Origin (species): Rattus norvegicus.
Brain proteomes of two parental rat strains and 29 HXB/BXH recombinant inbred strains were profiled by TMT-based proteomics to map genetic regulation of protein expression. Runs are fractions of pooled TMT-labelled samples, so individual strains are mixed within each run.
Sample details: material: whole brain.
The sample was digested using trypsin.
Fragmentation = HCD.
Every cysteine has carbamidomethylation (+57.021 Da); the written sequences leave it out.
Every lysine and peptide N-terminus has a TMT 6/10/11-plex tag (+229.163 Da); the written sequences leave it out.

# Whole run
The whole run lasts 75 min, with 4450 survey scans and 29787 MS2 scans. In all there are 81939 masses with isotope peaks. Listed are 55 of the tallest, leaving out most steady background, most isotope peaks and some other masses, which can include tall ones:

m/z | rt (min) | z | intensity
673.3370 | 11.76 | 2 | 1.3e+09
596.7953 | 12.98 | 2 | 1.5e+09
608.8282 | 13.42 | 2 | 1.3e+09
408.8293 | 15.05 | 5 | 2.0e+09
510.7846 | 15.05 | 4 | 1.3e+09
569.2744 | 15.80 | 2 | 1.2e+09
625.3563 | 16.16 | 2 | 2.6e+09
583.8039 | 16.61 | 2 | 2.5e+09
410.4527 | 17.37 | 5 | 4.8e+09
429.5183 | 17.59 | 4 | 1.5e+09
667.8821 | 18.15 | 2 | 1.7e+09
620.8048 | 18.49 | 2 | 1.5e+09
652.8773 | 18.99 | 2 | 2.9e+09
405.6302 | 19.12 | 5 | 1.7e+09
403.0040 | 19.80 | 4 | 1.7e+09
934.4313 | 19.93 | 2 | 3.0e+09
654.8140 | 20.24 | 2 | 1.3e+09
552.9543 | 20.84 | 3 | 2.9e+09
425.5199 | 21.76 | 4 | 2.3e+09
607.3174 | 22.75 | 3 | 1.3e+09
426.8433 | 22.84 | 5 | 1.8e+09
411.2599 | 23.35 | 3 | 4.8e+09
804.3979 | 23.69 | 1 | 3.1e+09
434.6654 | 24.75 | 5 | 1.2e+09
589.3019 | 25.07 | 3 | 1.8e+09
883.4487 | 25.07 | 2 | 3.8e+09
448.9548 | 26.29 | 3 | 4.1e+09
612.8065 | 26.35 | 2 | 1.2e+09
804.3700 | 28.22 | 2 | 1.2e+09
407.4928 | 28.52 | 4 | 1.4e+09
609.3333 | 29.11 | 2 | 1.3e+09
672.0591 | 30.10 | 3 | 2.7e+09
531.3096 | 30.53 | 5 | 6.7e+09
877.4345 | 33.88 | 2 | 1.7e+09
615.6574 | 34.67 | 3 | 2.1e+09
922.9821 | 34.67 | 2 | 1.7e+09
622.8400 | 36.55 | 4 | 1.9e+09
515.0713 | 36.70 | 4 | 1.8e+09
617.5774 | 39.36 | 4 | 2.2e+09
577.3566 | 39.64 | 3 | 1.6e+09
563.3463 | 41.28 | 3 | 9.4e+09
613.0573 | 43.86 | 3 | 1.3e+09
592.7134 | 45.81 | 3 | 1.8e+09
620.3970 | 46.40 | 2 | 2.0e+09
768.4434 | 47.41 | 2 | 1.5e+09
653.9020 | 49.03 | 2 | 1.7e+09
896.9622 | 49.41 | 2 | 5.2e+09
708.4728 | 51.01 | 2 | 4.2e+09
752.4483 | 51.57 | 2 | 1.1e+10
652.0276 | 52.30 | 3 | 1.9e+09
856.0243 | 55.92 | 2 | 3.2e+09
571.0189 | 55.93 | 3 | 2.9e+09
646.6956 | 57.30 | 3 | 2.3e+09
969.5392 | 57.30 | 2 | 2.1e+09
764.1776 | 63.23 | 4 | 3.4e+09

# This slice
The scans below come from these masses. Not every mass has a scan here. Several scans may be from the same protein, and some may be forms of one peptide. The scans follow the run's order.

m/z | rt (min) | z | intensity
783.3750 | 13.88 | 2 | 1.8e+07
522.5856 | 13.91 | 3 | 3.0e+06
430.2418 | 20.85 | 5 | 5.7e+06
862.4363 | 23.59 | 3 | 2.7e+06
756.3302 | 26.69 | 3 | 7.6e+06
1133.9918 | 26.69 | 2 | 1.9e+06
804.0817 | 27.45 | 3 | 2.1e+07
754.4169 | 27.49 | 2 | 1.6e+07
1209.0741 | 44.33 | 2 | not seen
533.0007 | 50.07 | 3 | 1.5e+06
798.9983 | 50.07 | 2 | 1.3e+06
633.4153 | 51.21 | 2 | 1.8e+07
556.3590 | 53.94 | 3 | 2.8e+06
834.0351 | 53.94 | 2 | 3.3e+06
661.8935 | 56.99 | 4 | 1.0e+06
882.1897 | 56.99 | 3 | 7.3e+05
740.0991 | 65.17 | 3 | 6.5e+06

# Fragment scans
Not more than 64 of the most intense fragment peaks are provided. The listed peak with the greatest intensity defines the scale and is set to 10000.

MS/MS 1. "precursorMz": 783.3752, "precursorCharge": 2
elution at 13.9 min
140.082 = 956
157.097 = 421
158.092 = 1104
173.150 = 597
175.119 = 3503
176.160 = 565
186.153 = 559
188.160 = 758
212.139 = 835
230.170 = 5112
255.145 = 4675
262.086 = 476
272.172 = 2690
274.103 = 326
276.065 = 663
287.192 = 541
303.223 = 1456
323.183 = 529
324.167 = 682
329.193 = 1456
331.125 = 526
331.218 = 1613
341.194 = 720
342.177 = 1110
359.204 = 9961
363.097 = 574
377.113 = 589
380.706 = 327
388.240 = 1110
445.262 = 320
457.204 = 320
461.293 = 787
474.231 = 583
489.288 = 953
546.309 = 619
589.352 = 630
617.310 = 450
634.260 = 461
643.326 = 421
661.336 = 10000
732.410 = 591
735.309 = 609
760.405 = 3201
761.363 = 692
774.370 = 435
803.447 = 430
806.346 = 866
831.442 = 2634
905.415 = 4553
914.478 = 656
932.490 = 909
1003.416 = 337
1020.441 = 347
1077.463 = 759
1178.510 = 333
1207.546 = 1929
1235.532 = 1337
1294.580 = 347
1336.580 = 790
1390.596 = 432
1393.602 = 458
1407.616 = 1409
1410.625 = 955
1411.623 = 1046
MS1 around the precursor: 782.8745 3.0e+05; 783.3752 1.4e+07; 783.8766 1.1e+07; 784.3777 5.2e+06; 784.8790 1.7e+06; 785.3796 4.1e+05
Marked peaks: 158.092 is y1-NH3, 175.119 is y1, 230.170 is cleaved tag, 255.145 is y2-NH3, 262.086 is TC internal, 272.172 is y2, 274.103 is TGD internal, 276.065 is CD internal, 303.223 is a1, 331.125 is GTGD internal, 331.218 is b1, 341.194 is y3-H2O, 342.177 is y3-NH3, 359.204 is y3, 363.097 is CDS internal, 377.113 is TCD internal, 388.240 is b2, 457.204 is y4-NH3, 461.293 is a3, 474.231 is y4, 489.288 is b3, 546.309 is b4, 634.260 is y5, 643.326 is b5-H2O, 661.336 is b5, 732.410 is a6, 735.309 is y6, 760.405 is b6, 774.370 is prec-H2O++, 803.447 is a7, 806.346 is y7, 831.442 is b7, 905.415 is y8, 914.478 is b8-H2O, 932.490 is b8, 1003.416 is y9-NH3, 1020.441 is y9, 1077.463 is y10, 1178.510 is y11, 1207.546 is b10, 1235.532 is y12, 1294.580 is b11
Match: TGTGDVATCDSPR
P(correct): 0.99
From: Rho guanine nucleotide exchange factor 12 (Arhgef12, Q5BMA6)

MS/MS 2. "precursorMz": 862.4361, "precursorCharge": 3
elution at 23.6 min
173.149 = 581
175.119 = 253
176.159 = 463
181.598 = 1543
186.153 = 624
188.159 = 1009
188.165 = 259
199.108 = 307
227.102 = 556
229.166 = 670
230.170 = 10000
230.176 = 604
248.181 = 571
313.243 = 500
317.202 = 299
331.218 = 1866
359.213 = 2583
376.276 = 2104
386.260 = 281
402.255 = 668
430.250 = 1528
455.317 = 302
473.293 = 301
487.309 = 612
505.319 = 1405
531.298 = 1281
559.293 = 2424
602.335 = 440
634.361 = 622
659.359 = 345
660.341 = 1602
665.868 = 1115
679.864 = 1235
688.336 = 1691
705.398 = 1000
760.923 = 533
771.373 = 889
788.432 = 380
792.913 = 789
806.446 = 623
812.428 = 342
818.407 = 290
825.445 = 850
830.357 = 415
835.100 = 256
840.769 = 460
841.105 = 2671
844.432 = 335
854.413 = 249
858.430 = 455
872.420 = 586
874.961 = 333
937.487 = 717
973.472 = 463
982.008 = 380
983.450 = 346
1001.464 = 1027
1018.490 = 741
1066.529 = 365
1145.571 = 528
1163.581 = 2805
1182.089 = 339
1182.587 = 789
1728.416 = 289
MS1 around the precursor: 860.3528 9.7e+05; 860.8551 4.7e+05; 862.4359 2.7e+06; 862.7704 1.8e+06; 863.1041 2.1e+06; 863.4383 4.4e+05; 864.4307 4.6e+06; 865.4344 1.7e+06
Marked peaks: 199.108 is PE-CO internal, 227.102 is PE internal, 230.170 is cleaved tag, 331.218 is a1, 359.213 is b1, 376.276 is y1, 402.255 is a2, 430.250 is b2, 455.317 is KP internal, 487.309 is y2-H2O, 505.319 is y2, 531.298 is a3, 559.293 is b3, 634.361 is y3, 660.341 is a4, 688.336 is b4, 705.398 is y4, 760.923 is y9++, 771.373 is b5-CH4SO, 788.432 is y5-H2O, 806.446 is y5, 825.445 is y10++, 841.105 is prec-CH4SO+++, 872.420 is b6-CH4SO, 937.487 is y6, 1001.464 is b7-CH4SO, 1066.529 is y7, 1145.571 is y8-H2O, 1163.581 is y8
Match: EAEEM(+15.99)TEKPEMTAEEK
P(correct): 0.99
From: Cilia- and flagella-associated protein 36 (Cfap36, Q4V8E4)

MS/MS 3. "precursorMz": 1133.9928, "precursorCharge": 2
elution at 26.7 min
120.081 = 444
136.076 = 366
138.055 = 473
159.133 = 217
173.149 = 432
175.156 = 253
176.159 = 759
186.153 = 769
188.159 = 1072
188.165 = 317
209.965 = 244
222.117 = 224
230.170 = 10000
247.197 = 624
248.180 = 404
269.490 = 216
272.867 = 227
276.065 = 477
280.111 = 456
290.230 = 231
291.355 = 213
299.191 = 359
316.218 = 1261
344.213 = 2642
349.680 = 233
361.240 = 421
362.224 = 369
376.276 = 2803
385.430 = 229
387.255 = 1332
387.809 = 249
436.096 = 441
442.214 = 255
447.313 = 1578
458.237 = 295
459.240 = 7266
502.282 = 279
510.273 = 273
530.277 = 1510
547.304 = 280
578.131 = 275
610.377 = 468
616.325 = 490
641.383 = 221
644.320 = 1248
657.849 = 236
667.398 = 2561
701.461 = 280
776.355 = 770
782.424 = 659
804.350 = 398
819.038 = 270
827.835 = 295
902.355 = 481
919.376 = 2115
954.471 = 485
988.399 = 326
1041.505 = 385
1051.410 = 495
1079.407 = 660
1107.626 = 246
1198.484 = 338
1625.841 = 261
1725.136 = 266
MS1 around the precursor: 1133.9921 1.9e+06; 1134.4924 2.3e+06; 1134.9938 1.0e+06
Marked peaks: 120.081 is Imm-F, 136.076 is Imm-Y, 230.170 is cleaved tag, 276.065 is CD internal, 316.218 is a1, 344.213 is b1, 376.276 is y1, 436.096 is CDC internal, 442.214 is b2-NH3, 447.313 is y2, 459.240 is b2, 502.282 is a3, 530.277 is b3, 610.377 is y3, 616.325 is a4, 644.320 is b4, 667.398 is y4, 776.355 is a5, 782.424 is y5, 804.350 is b5, 902.355 is b6-NH3, 919.376 is b6, 954.471 is y7, 1041.505 is y8, 1051.410 is a7, 1079.407 is b7
Match: NDANCDCFSGDDGYAK
P(correct): 0.99
From: Teneurin transmembrane protein 4 (Tenm4, A0ABK0LJN5)

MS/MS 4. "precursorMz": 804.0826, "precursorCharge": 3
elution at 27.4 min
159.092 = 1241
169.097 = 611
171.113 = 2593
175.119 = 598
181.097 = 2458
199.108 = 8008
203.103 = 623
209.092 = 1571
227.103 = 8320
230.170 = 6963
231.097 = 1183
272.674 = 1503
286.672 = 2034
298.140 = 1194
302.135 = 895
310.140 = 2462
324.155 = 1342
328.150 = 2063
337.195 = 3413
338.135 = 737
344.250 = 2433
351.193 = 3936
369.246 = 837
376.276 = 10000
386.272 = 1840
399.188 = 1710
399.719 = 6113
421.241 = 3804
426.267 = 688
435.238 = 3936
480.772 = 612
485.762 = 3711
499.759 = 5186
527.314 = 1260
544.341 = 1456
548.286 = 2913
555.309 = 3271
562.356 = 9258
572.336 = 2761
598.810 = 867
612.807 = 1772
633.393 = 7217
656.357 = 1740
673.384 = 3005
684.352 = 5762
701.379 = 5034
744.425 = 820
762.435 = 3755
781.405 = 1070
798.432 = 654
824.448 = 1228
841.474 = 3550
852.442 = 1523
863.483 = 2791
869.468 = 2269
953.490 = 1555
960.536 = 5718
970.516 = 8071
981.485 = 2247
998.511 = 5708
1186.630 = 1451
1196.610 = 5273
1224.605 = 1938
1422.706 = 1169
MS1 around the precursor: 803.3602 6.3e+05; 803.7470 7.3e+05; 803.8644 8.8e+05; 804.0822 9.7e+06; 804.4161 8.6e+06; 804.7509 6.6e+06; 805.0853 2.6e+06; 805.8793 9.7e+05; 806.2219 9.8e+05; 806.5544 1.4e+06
Marked peaks: 159.092 is Imm-W, 169.097 is PA internal, 171.113 is PT-CO internal, 181.097 is PT-H2O internal, 199.108 is PT internal, 203.103 is TE-CO internal, 209.092 is EP-H2O internal, 227.103 is EP internal, 230.170 is cleaved tag, 231.097 is TE internal, 286.672 is b3++, 298.140 is EPA internal, 302.135 is TEA internal, 310.140 is EPT-H2O internal, 324.155 is PEP internal, 328.150 is EPT internal, 351.193 is b4++, 376.276 is y1, 386.272 is b1, 399.188 is PTEA internal, 399.719 is b5++, 426.267 is b2-NH3, 435.238 is b6++, 480.772 is y6++, 499.759 is b7++, 544.341 is a3, 548.286 is b8++, 555.309 is b3-NH3, 562.356 is y2, 572.336 is b3, 612.807 is b9++, 633.393 is y3, 673.384 is a4, 684.352 is b4-NH3, 701.379 is b4, 744.425 is y4-H2O, 762.435 is y4, 781.405 is b5-NH3, 798.432 is b5, 841.474 is a6, 852.442 is b6-NH3, 863.483 is y5, 869.468 is b6, 960.536 is y6, 970.516 is a7, 981.485 is b7-NH3, 998.511 is b7, 1186.630 is y8, 1196.610 is a9, 1224.605 is b9
Match: RGEEPAEPEPEPTEAWK
P(correct): 0.99
From: Protein 4.1 (Epb41, A6ISR5)

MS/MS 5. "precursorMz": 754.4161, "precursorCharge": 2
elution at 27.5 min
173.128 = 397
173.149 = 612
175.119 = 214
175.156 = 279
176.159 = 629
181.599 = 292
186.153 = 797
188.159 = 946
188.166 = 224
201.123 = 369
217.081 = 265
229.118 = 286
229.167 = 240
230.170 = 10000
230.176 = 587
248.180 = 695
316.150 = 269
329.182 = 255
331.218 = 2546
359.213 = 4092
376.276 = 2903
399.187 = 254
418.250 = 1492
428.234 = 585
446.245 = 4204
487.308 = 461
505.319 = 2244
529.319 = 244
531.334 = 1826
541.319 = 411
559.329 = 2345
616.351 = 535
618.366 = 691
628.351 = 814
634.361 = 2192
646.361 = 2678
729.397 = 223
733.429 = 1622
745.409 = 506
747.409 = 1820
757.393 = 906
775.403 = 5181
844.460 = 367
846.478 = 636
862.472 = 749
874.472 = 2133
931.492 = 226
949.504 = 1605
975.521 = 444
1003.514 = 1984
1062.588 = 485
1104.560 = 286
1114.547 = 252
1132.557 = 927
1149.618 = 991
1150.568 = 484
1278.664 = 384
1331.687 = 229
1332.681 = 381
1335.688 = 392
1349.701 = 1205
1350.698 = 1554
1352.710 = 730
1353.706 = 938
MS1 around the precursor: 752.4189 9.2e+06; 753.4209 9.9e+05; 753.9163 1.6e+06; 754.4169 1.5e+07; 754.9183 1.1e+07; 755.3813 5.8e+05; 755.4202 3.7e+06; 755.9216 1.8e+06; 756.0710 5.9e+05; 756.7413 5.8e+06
Marked peaks: 173.128 is SL-CO internal, 201.123 is SL internal, 217.081 is SE internal, 229.118 is EV internal, 230.170 is cleaved tag, 316.150 is SEV internal, 331.218 is a1, 359.213 is b1, 376.276 is y1, 418.250 is a2, 428.234 is b2-H2O, 446.245 is b2, 487.308 is y2-H2O, 505.319 is y2, 531.334 is a3, 541.319 is b3-H2O, 559.329 is b3, 616.351 is y3-H2O, 618.366 is a4, 628.351 is b4-H2O, 634.361 is y3, 646.361 is b4, 733.429 is y4, 745.409 is prec-H2O++, 747.409 is a5, 757.393 is b5-H2O, 775.403 is b5, 844.460 is y5-H2O, 846.478 is a6, 862.472 is y5, 874.472 is b6, 931.492 is y6-H2O, 949.504 is y6, 975.521 is a7, 1003.514 is b7, 1062.588 is y7, 1104.560 is a8, 1114.547 is b8-H2O, 1132.557 is b8, 1149.618 is y8
Match: ESLSEVEEK
P(correct): 0.99
From: Leucine-rich repeat flightless-interacting protein 2 (Lrrfip2, Q4V7E8)

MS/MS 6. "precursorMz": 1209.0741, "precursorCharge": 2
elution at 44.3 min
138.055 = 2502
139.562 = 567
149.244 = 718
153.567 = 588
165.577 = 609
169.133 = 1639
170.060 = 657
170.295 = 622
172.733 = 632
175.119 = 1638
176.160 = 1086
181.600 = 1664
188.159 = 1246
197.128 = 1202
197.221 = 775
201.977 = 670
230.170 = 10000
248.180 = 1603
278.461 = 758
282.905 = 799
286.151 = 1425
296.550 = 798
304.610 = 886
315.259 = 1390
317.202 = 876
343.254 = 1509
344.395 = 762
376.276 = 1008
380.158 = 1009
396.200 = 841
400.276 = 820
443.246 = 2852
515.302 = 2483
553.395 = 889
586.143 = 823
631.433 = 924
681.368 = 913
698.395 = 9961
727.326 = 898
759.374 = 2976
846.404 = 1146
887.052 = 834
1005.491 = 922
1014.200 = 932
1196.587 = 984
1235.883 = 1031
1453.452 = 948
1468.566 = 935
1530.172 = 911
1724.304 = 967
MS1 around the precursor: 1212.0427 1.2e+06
Marked peaks: 175.119 is y1, 230.170 is cleaved tag, 286.151 is y2-NH3, 315.259 is a1, 343.254 is b1, 400.276 is b2, 515.302 is b3, 681.368 is y6-NH3, 698.395 is y6, 759.374 is b5, 846.404 is b6
Match: LGDEDSWQDLSEDPVAQQR
P(correct): 0.90
From: Metallo-beta-lactamase domain-containing protein 1 (Mblac1, Q6AYD1)

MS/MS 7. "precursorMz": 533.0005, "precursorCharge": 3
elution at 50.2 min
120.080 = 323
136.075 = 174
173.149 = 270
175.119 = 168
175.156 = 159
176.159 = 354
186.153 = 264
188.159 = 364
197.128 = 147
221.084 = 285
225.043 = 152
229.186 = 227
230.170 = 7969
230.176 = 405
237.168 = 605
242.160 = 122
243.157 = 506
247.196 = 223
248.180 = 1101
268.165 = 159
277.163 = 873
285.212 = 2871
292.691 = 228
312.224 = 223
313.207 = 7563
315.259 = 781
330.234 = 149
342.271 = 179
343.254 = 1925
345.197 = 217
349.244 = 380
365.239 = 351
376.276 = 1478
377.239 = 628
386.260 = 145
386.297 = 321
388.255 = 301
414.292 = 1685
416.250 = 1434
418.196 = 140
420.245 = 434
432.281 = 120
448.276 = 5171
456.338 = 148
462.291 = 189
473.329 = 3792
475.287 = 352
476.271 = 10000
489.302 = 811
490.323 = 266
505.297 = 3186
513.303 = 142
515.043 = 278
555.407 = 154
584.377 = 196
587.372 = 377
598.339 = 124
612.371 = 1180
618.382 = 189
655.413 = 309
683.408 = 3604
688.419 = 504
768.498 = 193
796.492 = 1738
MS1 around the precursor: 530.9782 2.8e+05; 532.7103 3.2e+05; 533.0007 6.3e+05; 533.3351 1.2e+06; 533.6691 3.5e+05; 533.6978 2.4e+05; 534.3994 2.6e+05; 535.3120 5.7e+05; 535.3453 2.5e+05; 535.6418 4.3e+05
Marked peaks: 230.170 is cleaved tag, 237.168 is y2++, 268.165 is PVA internal, 376.276 is y1, 388.255 is a1, 416.250 is b1, 473.329 is y2, 513.303 is b2, 584.377 is a3, 587.372 is y3, 612.371 is b3, 655.413 is a4, 683.408 is b4, 688.419 is y4, 768.498 is a5, 796.492 is b5
Match: WPVALITNPK
P(correct): 0.99
From: Transmembrane protein 62 (Tmem62, A0A8I6A4E5)

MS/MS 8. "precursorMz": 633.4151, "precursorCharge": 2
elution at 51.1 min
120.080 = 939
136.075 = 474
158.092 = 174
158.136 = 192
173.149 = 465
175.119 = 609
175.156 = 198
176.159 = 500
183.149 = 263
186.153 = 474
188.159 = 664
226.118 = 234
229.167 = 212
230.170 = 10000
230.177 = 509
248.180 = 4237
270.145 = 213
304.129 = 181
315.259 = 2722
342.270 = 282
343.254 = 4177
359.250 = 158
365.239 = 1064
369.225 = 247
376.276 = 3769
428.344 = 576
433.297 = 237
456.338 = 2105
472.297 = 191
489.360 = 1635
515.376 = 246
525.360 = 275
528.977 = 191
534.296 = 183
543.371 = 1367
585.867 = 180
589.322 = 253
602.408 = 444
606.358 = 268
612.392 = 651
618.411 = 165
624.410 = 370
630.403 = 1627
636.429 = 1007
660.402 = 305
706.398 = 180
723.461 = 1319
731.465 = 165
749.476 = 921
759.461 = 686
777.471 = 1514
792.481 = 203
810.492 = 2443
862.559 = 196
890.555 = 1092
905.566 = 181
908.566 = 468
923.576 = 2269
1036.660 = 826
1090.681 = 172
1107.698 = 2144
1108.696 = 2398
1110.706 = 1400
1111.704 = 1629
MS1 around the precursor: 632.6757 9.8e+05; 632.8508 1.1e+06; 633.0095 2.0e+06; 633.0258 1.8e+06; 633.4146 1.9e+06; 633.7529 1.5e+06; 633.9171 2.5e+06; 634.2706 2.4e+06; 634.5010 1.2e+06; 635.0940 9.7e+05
Marked peaks: 120.080 is Imm-F, 230.170 is cleaved tag, 315.259 is a1, 343.254 is b1, 359.250 is y1-NH3, 376.276 is y1, 428.344 is a2, 456.338 is b2, 489.360 is y2, 515.376 is a3, 525.360 is b3-H2O, 543.371 is b3, 602.408 is a4, 612.392 is b4-H2O, 624.410 is prec-H2O++, 630.403 is b4, 636.429 is y3, 723.461 is y4, 749.476 is a5, 759.461 is b5-H2O, 777.471 is b5, 792.481 is y5-H2O, 810.492 is y5, 862.559 is a6, 890.555 is b6, 905.566 is y6-H2O, 923.576 is y6
Match: LLSSFLK
P(correct): 0.50
Could also be: LISSFLK (0.50)
Leucine and isoleucine cannot be told apart here.
From: Protein 4.1 (Epb41, A6ISR5)

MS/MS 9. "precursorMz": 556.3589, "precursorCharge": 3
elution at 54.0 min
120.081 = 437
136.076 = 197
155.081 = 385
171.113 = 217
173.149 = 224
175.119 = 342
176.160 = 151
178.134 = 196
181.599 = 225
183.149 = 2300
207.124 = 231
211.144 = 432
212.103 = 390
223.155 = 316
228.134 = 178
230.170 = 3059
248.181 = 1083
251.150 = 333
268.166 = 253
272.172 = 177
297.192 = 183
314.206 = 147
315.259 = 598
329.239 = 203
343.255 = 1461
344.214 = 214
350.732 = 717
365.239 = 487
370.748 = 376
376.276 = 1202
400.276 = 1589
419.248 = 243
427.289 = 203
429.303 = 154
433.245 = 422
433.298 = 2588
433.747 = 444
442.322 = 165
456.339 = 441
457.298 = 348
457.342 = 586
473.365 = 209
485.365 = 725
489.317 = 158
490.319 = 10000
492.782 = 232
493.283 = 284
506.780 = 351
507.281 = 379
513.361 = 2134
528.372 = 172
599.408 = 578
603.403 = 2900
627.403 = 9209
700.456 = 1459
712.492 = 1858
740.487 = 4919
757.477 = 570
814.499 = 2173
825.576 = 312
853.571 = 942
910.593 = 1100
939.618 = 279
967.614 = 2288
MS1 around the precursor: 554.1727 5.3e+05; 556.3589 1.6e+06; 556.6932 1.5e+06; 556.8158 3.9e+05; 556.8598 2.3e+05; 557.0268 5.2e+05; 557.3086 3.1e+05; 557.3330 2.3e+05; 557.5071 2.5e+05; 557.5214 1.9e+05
Marked peaks: 155.081 is GP internal, 171.113 is GI internal, 183.149 is PL-CO internal, 211.144 is PL internal, 212.103 is GGP internal, 228.134 is IN internal, 230.170 is cleaved tag, 268.166 is GPL internal, 315.259 is a1, 343.255 is b1, 350.732 is y5++, 376.276 is y1, 400.276 is b2, 433.298 is y2, 485.365 is a3, 490.319 is y3, 513.361 is b3, 599.408 is a4, 603.403 is y4, 627.403 is b4, 700.456 is y5, 712.492 is a5, 740.487 is b5, 757.477 is y6, 814.499 is y7, 825.576 is a6, 853.571 is b6, 910.593 is b7, 939.618 is a8, 967.614 is b8
Match: LGINLLGGPLGGK
P(correct): 0.99
From: Serine/threonine-protein kinase Nek9 (Nek9, A0A8I6AQL7)

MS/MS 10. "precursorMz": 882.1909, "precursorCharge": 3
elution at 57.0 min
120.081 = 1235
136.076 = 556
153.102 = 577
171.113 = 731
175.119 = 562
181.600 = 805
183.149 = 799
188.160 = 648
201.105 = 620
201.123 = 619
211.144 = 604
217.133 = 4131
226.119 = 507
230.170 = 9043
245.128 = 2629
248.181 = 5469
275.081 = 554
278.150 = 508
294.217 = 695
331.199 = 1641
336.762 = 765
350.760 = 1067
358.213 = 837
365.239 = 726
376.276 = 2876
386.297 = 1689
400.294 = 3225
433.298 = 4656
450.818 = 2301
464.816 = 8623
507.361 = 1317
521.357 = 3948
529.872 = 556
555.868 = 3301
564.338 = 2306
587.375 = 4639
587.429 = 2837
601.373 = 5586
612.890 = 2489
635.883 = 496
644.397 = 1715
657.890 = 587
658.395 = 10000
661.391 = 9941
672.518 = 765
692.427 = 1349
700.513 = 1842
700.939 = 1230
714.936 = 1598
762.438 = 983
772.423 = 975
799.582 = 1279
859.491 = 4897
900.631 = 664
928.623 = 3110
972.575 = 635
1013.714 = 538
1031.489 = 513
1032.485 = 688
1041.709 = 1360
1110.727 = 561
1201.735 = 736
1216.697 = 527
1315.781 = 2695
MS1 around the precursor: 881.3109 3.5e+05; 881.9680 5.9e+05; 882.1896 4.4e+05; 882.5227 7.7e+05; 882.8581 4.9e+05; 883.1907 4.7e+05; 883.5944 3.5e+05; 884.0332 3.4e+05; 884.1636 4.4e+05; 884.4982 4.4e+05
Marked peaks: 120.081 is Imm-F, 183.149 is LP-CO internal, 211.144 is LP internal, 217.133 is PF-CO internal, 230.170 is cleaved tag, 245.128 is PF internal, 275.081 is CN internal, 294.217 is b1++, 331.199 is y4++, 350.760 is b2++, 358.213 is LPF internal, 376.276 is y1, 400.294 is b3++, 433.298 is y2, 464.816 is b4++, 521.357 is b5++, 564.338 is y3, 587.429 is b1, 601.373 is b6++, 658.395 is b7++, 661.391 is y4, 672.518 is a2, 700.513 is b2, 714.936 is b8++, 762.438 is y5, 799.582 is b3, 859.491 is y6, 900.631 is a4, 928.623 is b4, 972.575 is y7, 1013.714 is a5, 1041.709 is b5, 1201.735 is b6, 1216.697 is y9, 1315.781 is b7
Match: KLVELCNLPFLPTPMGK
P(correct): 0.99
From: 2-hydroxyacyl-CoA lyase 1 (Hacl1, Q8CHM7)

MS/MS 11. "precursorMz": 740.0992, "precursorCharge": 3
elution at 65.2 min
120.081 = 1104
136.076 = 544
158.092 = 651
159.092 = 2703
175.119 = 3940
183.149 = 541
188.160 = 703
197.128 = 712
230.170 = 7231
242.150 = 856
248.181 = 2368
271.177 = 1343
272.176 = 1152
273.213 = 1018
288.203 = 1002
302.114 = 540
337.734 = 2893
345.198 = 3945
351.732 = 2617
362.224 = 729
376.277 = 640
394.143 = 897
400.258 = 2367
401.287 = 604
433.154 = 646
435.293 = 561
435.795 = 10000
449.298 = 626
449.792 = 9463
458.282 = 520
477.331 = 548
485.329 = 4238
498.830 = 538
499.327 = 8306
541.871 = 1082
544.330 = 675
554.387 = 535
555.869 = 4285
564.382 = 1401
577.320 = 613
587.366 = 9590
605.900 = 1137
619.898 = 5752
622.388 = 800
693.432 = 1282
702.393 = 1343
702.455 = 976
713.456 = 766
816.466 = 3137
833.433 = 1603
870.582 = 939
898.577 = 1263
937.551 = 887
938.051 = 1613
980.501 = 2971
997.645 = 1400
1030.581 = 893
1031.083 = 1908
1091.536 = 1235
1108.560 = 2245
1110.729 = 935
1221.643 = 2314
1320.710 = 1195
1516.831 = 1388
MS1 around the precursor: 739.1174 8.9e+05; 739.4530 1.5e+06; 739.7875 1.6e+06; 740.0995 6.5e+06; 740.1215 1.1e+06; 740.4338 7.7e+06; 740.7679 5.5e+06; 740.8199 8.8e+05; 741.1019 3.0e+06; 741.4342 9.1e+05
Marked peaks: 120.081 is Imm-F, 158.092 is y1-NH3, 159.092 is Imm-W, 175.119 is y1, 197.128 is PV internal, 230.170 is cleaved tag, 242.150 is LQ internal, 271.177 is y2-NH3, 288.203 is y2, 302.114 is DW internal, 345.198 is b1, 351.732 is b2++, 394.143 is FMD internal, 400.258 is b3++, 401.287 is y3, 433.154 is MDW internal, 449.792 is b4++, 499.327 is b5++, 554.387 is KPV internal, 555.869 is b6++, 587.366 is y4, 619.898 is b7++, 693.432 is b8++, 702.393 is y5, 702.455 is b2, 816.466 is b10++, 833.433 is y6, 870.582 is a4, 898.577 is b4, 937.551 is y13++, 938.051 is y13++ isotope, 980.501 is y7, 997.645 is b5, 1091.536 is y8-NH3, 1108.560 is y8, 1110.729 is b6, 1221.643 is y9, 1320.710 is y10, 1516.831 is y12
Match: DKPVVLQFMDWILR
P(correct): 0.99
From: Urea transporter 1 (Slc14a1, P97689)

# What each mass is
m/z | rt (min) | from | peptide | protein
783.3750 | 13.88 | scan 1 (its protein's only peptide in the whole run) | TGTGDVATCDSPR | Arhgef12 (rests on one peptide)
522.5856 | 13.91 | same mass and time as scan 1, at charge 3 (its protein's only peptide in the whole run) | TGTGDVATCDSPR | Arhgef12 (rests on one peptide)
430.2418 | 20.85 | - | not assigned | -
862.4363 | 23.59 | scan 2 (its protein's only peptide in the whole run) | EAEEM(+15.99)TEKPEMTAEEK | Cfap36 (rests on one peptide)
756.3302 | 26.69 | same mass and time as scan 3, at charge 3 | NDANCDCFSGDDGYAK | Tenm4
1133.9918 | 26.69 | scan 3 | NDANCDCFSGDDGYAK | Tenm4
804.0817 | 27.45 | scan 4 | RGEEPAEPEPEPTEAWK | Epb41
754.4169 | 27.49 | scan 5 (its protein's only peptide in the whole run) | ESLSEVEEK | Lrrfip2 (rests on one peptide)
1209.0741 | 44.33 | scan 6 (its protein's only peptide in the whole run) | LGDEDSWQDLSEDPVAQQR | Mblac1 (rests on one peptide)
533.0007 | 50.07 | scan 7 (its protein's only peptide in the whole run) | WPVALITNPK | Tmem62 (rests on one peptide)
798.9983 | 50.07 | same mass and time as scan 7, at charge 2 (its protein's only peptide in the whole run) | WPVALITNPK | Tmem62 (rests on one peptide)
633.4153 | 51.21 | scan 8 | LLSSFLK (I or L uncertain) | Epb41
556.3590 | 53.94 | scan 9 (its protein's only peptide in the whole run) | LGINLLGGPLGGK | Nek9 (rests on one peptide)
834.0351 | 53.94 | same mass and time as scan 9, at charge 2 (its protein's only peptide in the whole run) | LGINLLGGPLGGK | Nek9 (rests on one peptide)
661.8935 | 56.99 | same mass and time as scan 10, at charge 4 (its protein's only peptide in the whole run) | KLVELCNLPFLPTPMGK | Hacl1 (rests on one peptide)
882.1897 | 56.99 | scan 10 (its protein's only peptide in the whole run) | KLVELCNLPFLPTPMGK | Hacl1 (rests on one peptide)
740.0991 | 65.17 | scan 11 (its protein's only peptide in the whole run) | DKPVVLQFMDWILR | Slc14a1 (rests on one peptide)

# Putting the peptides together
- Scans 4 and 8: 2 peptides of Protein 4.1 (Epb41, A6ISR5). These scans cover residues 102-108 and 610-626 of its 1028 residues.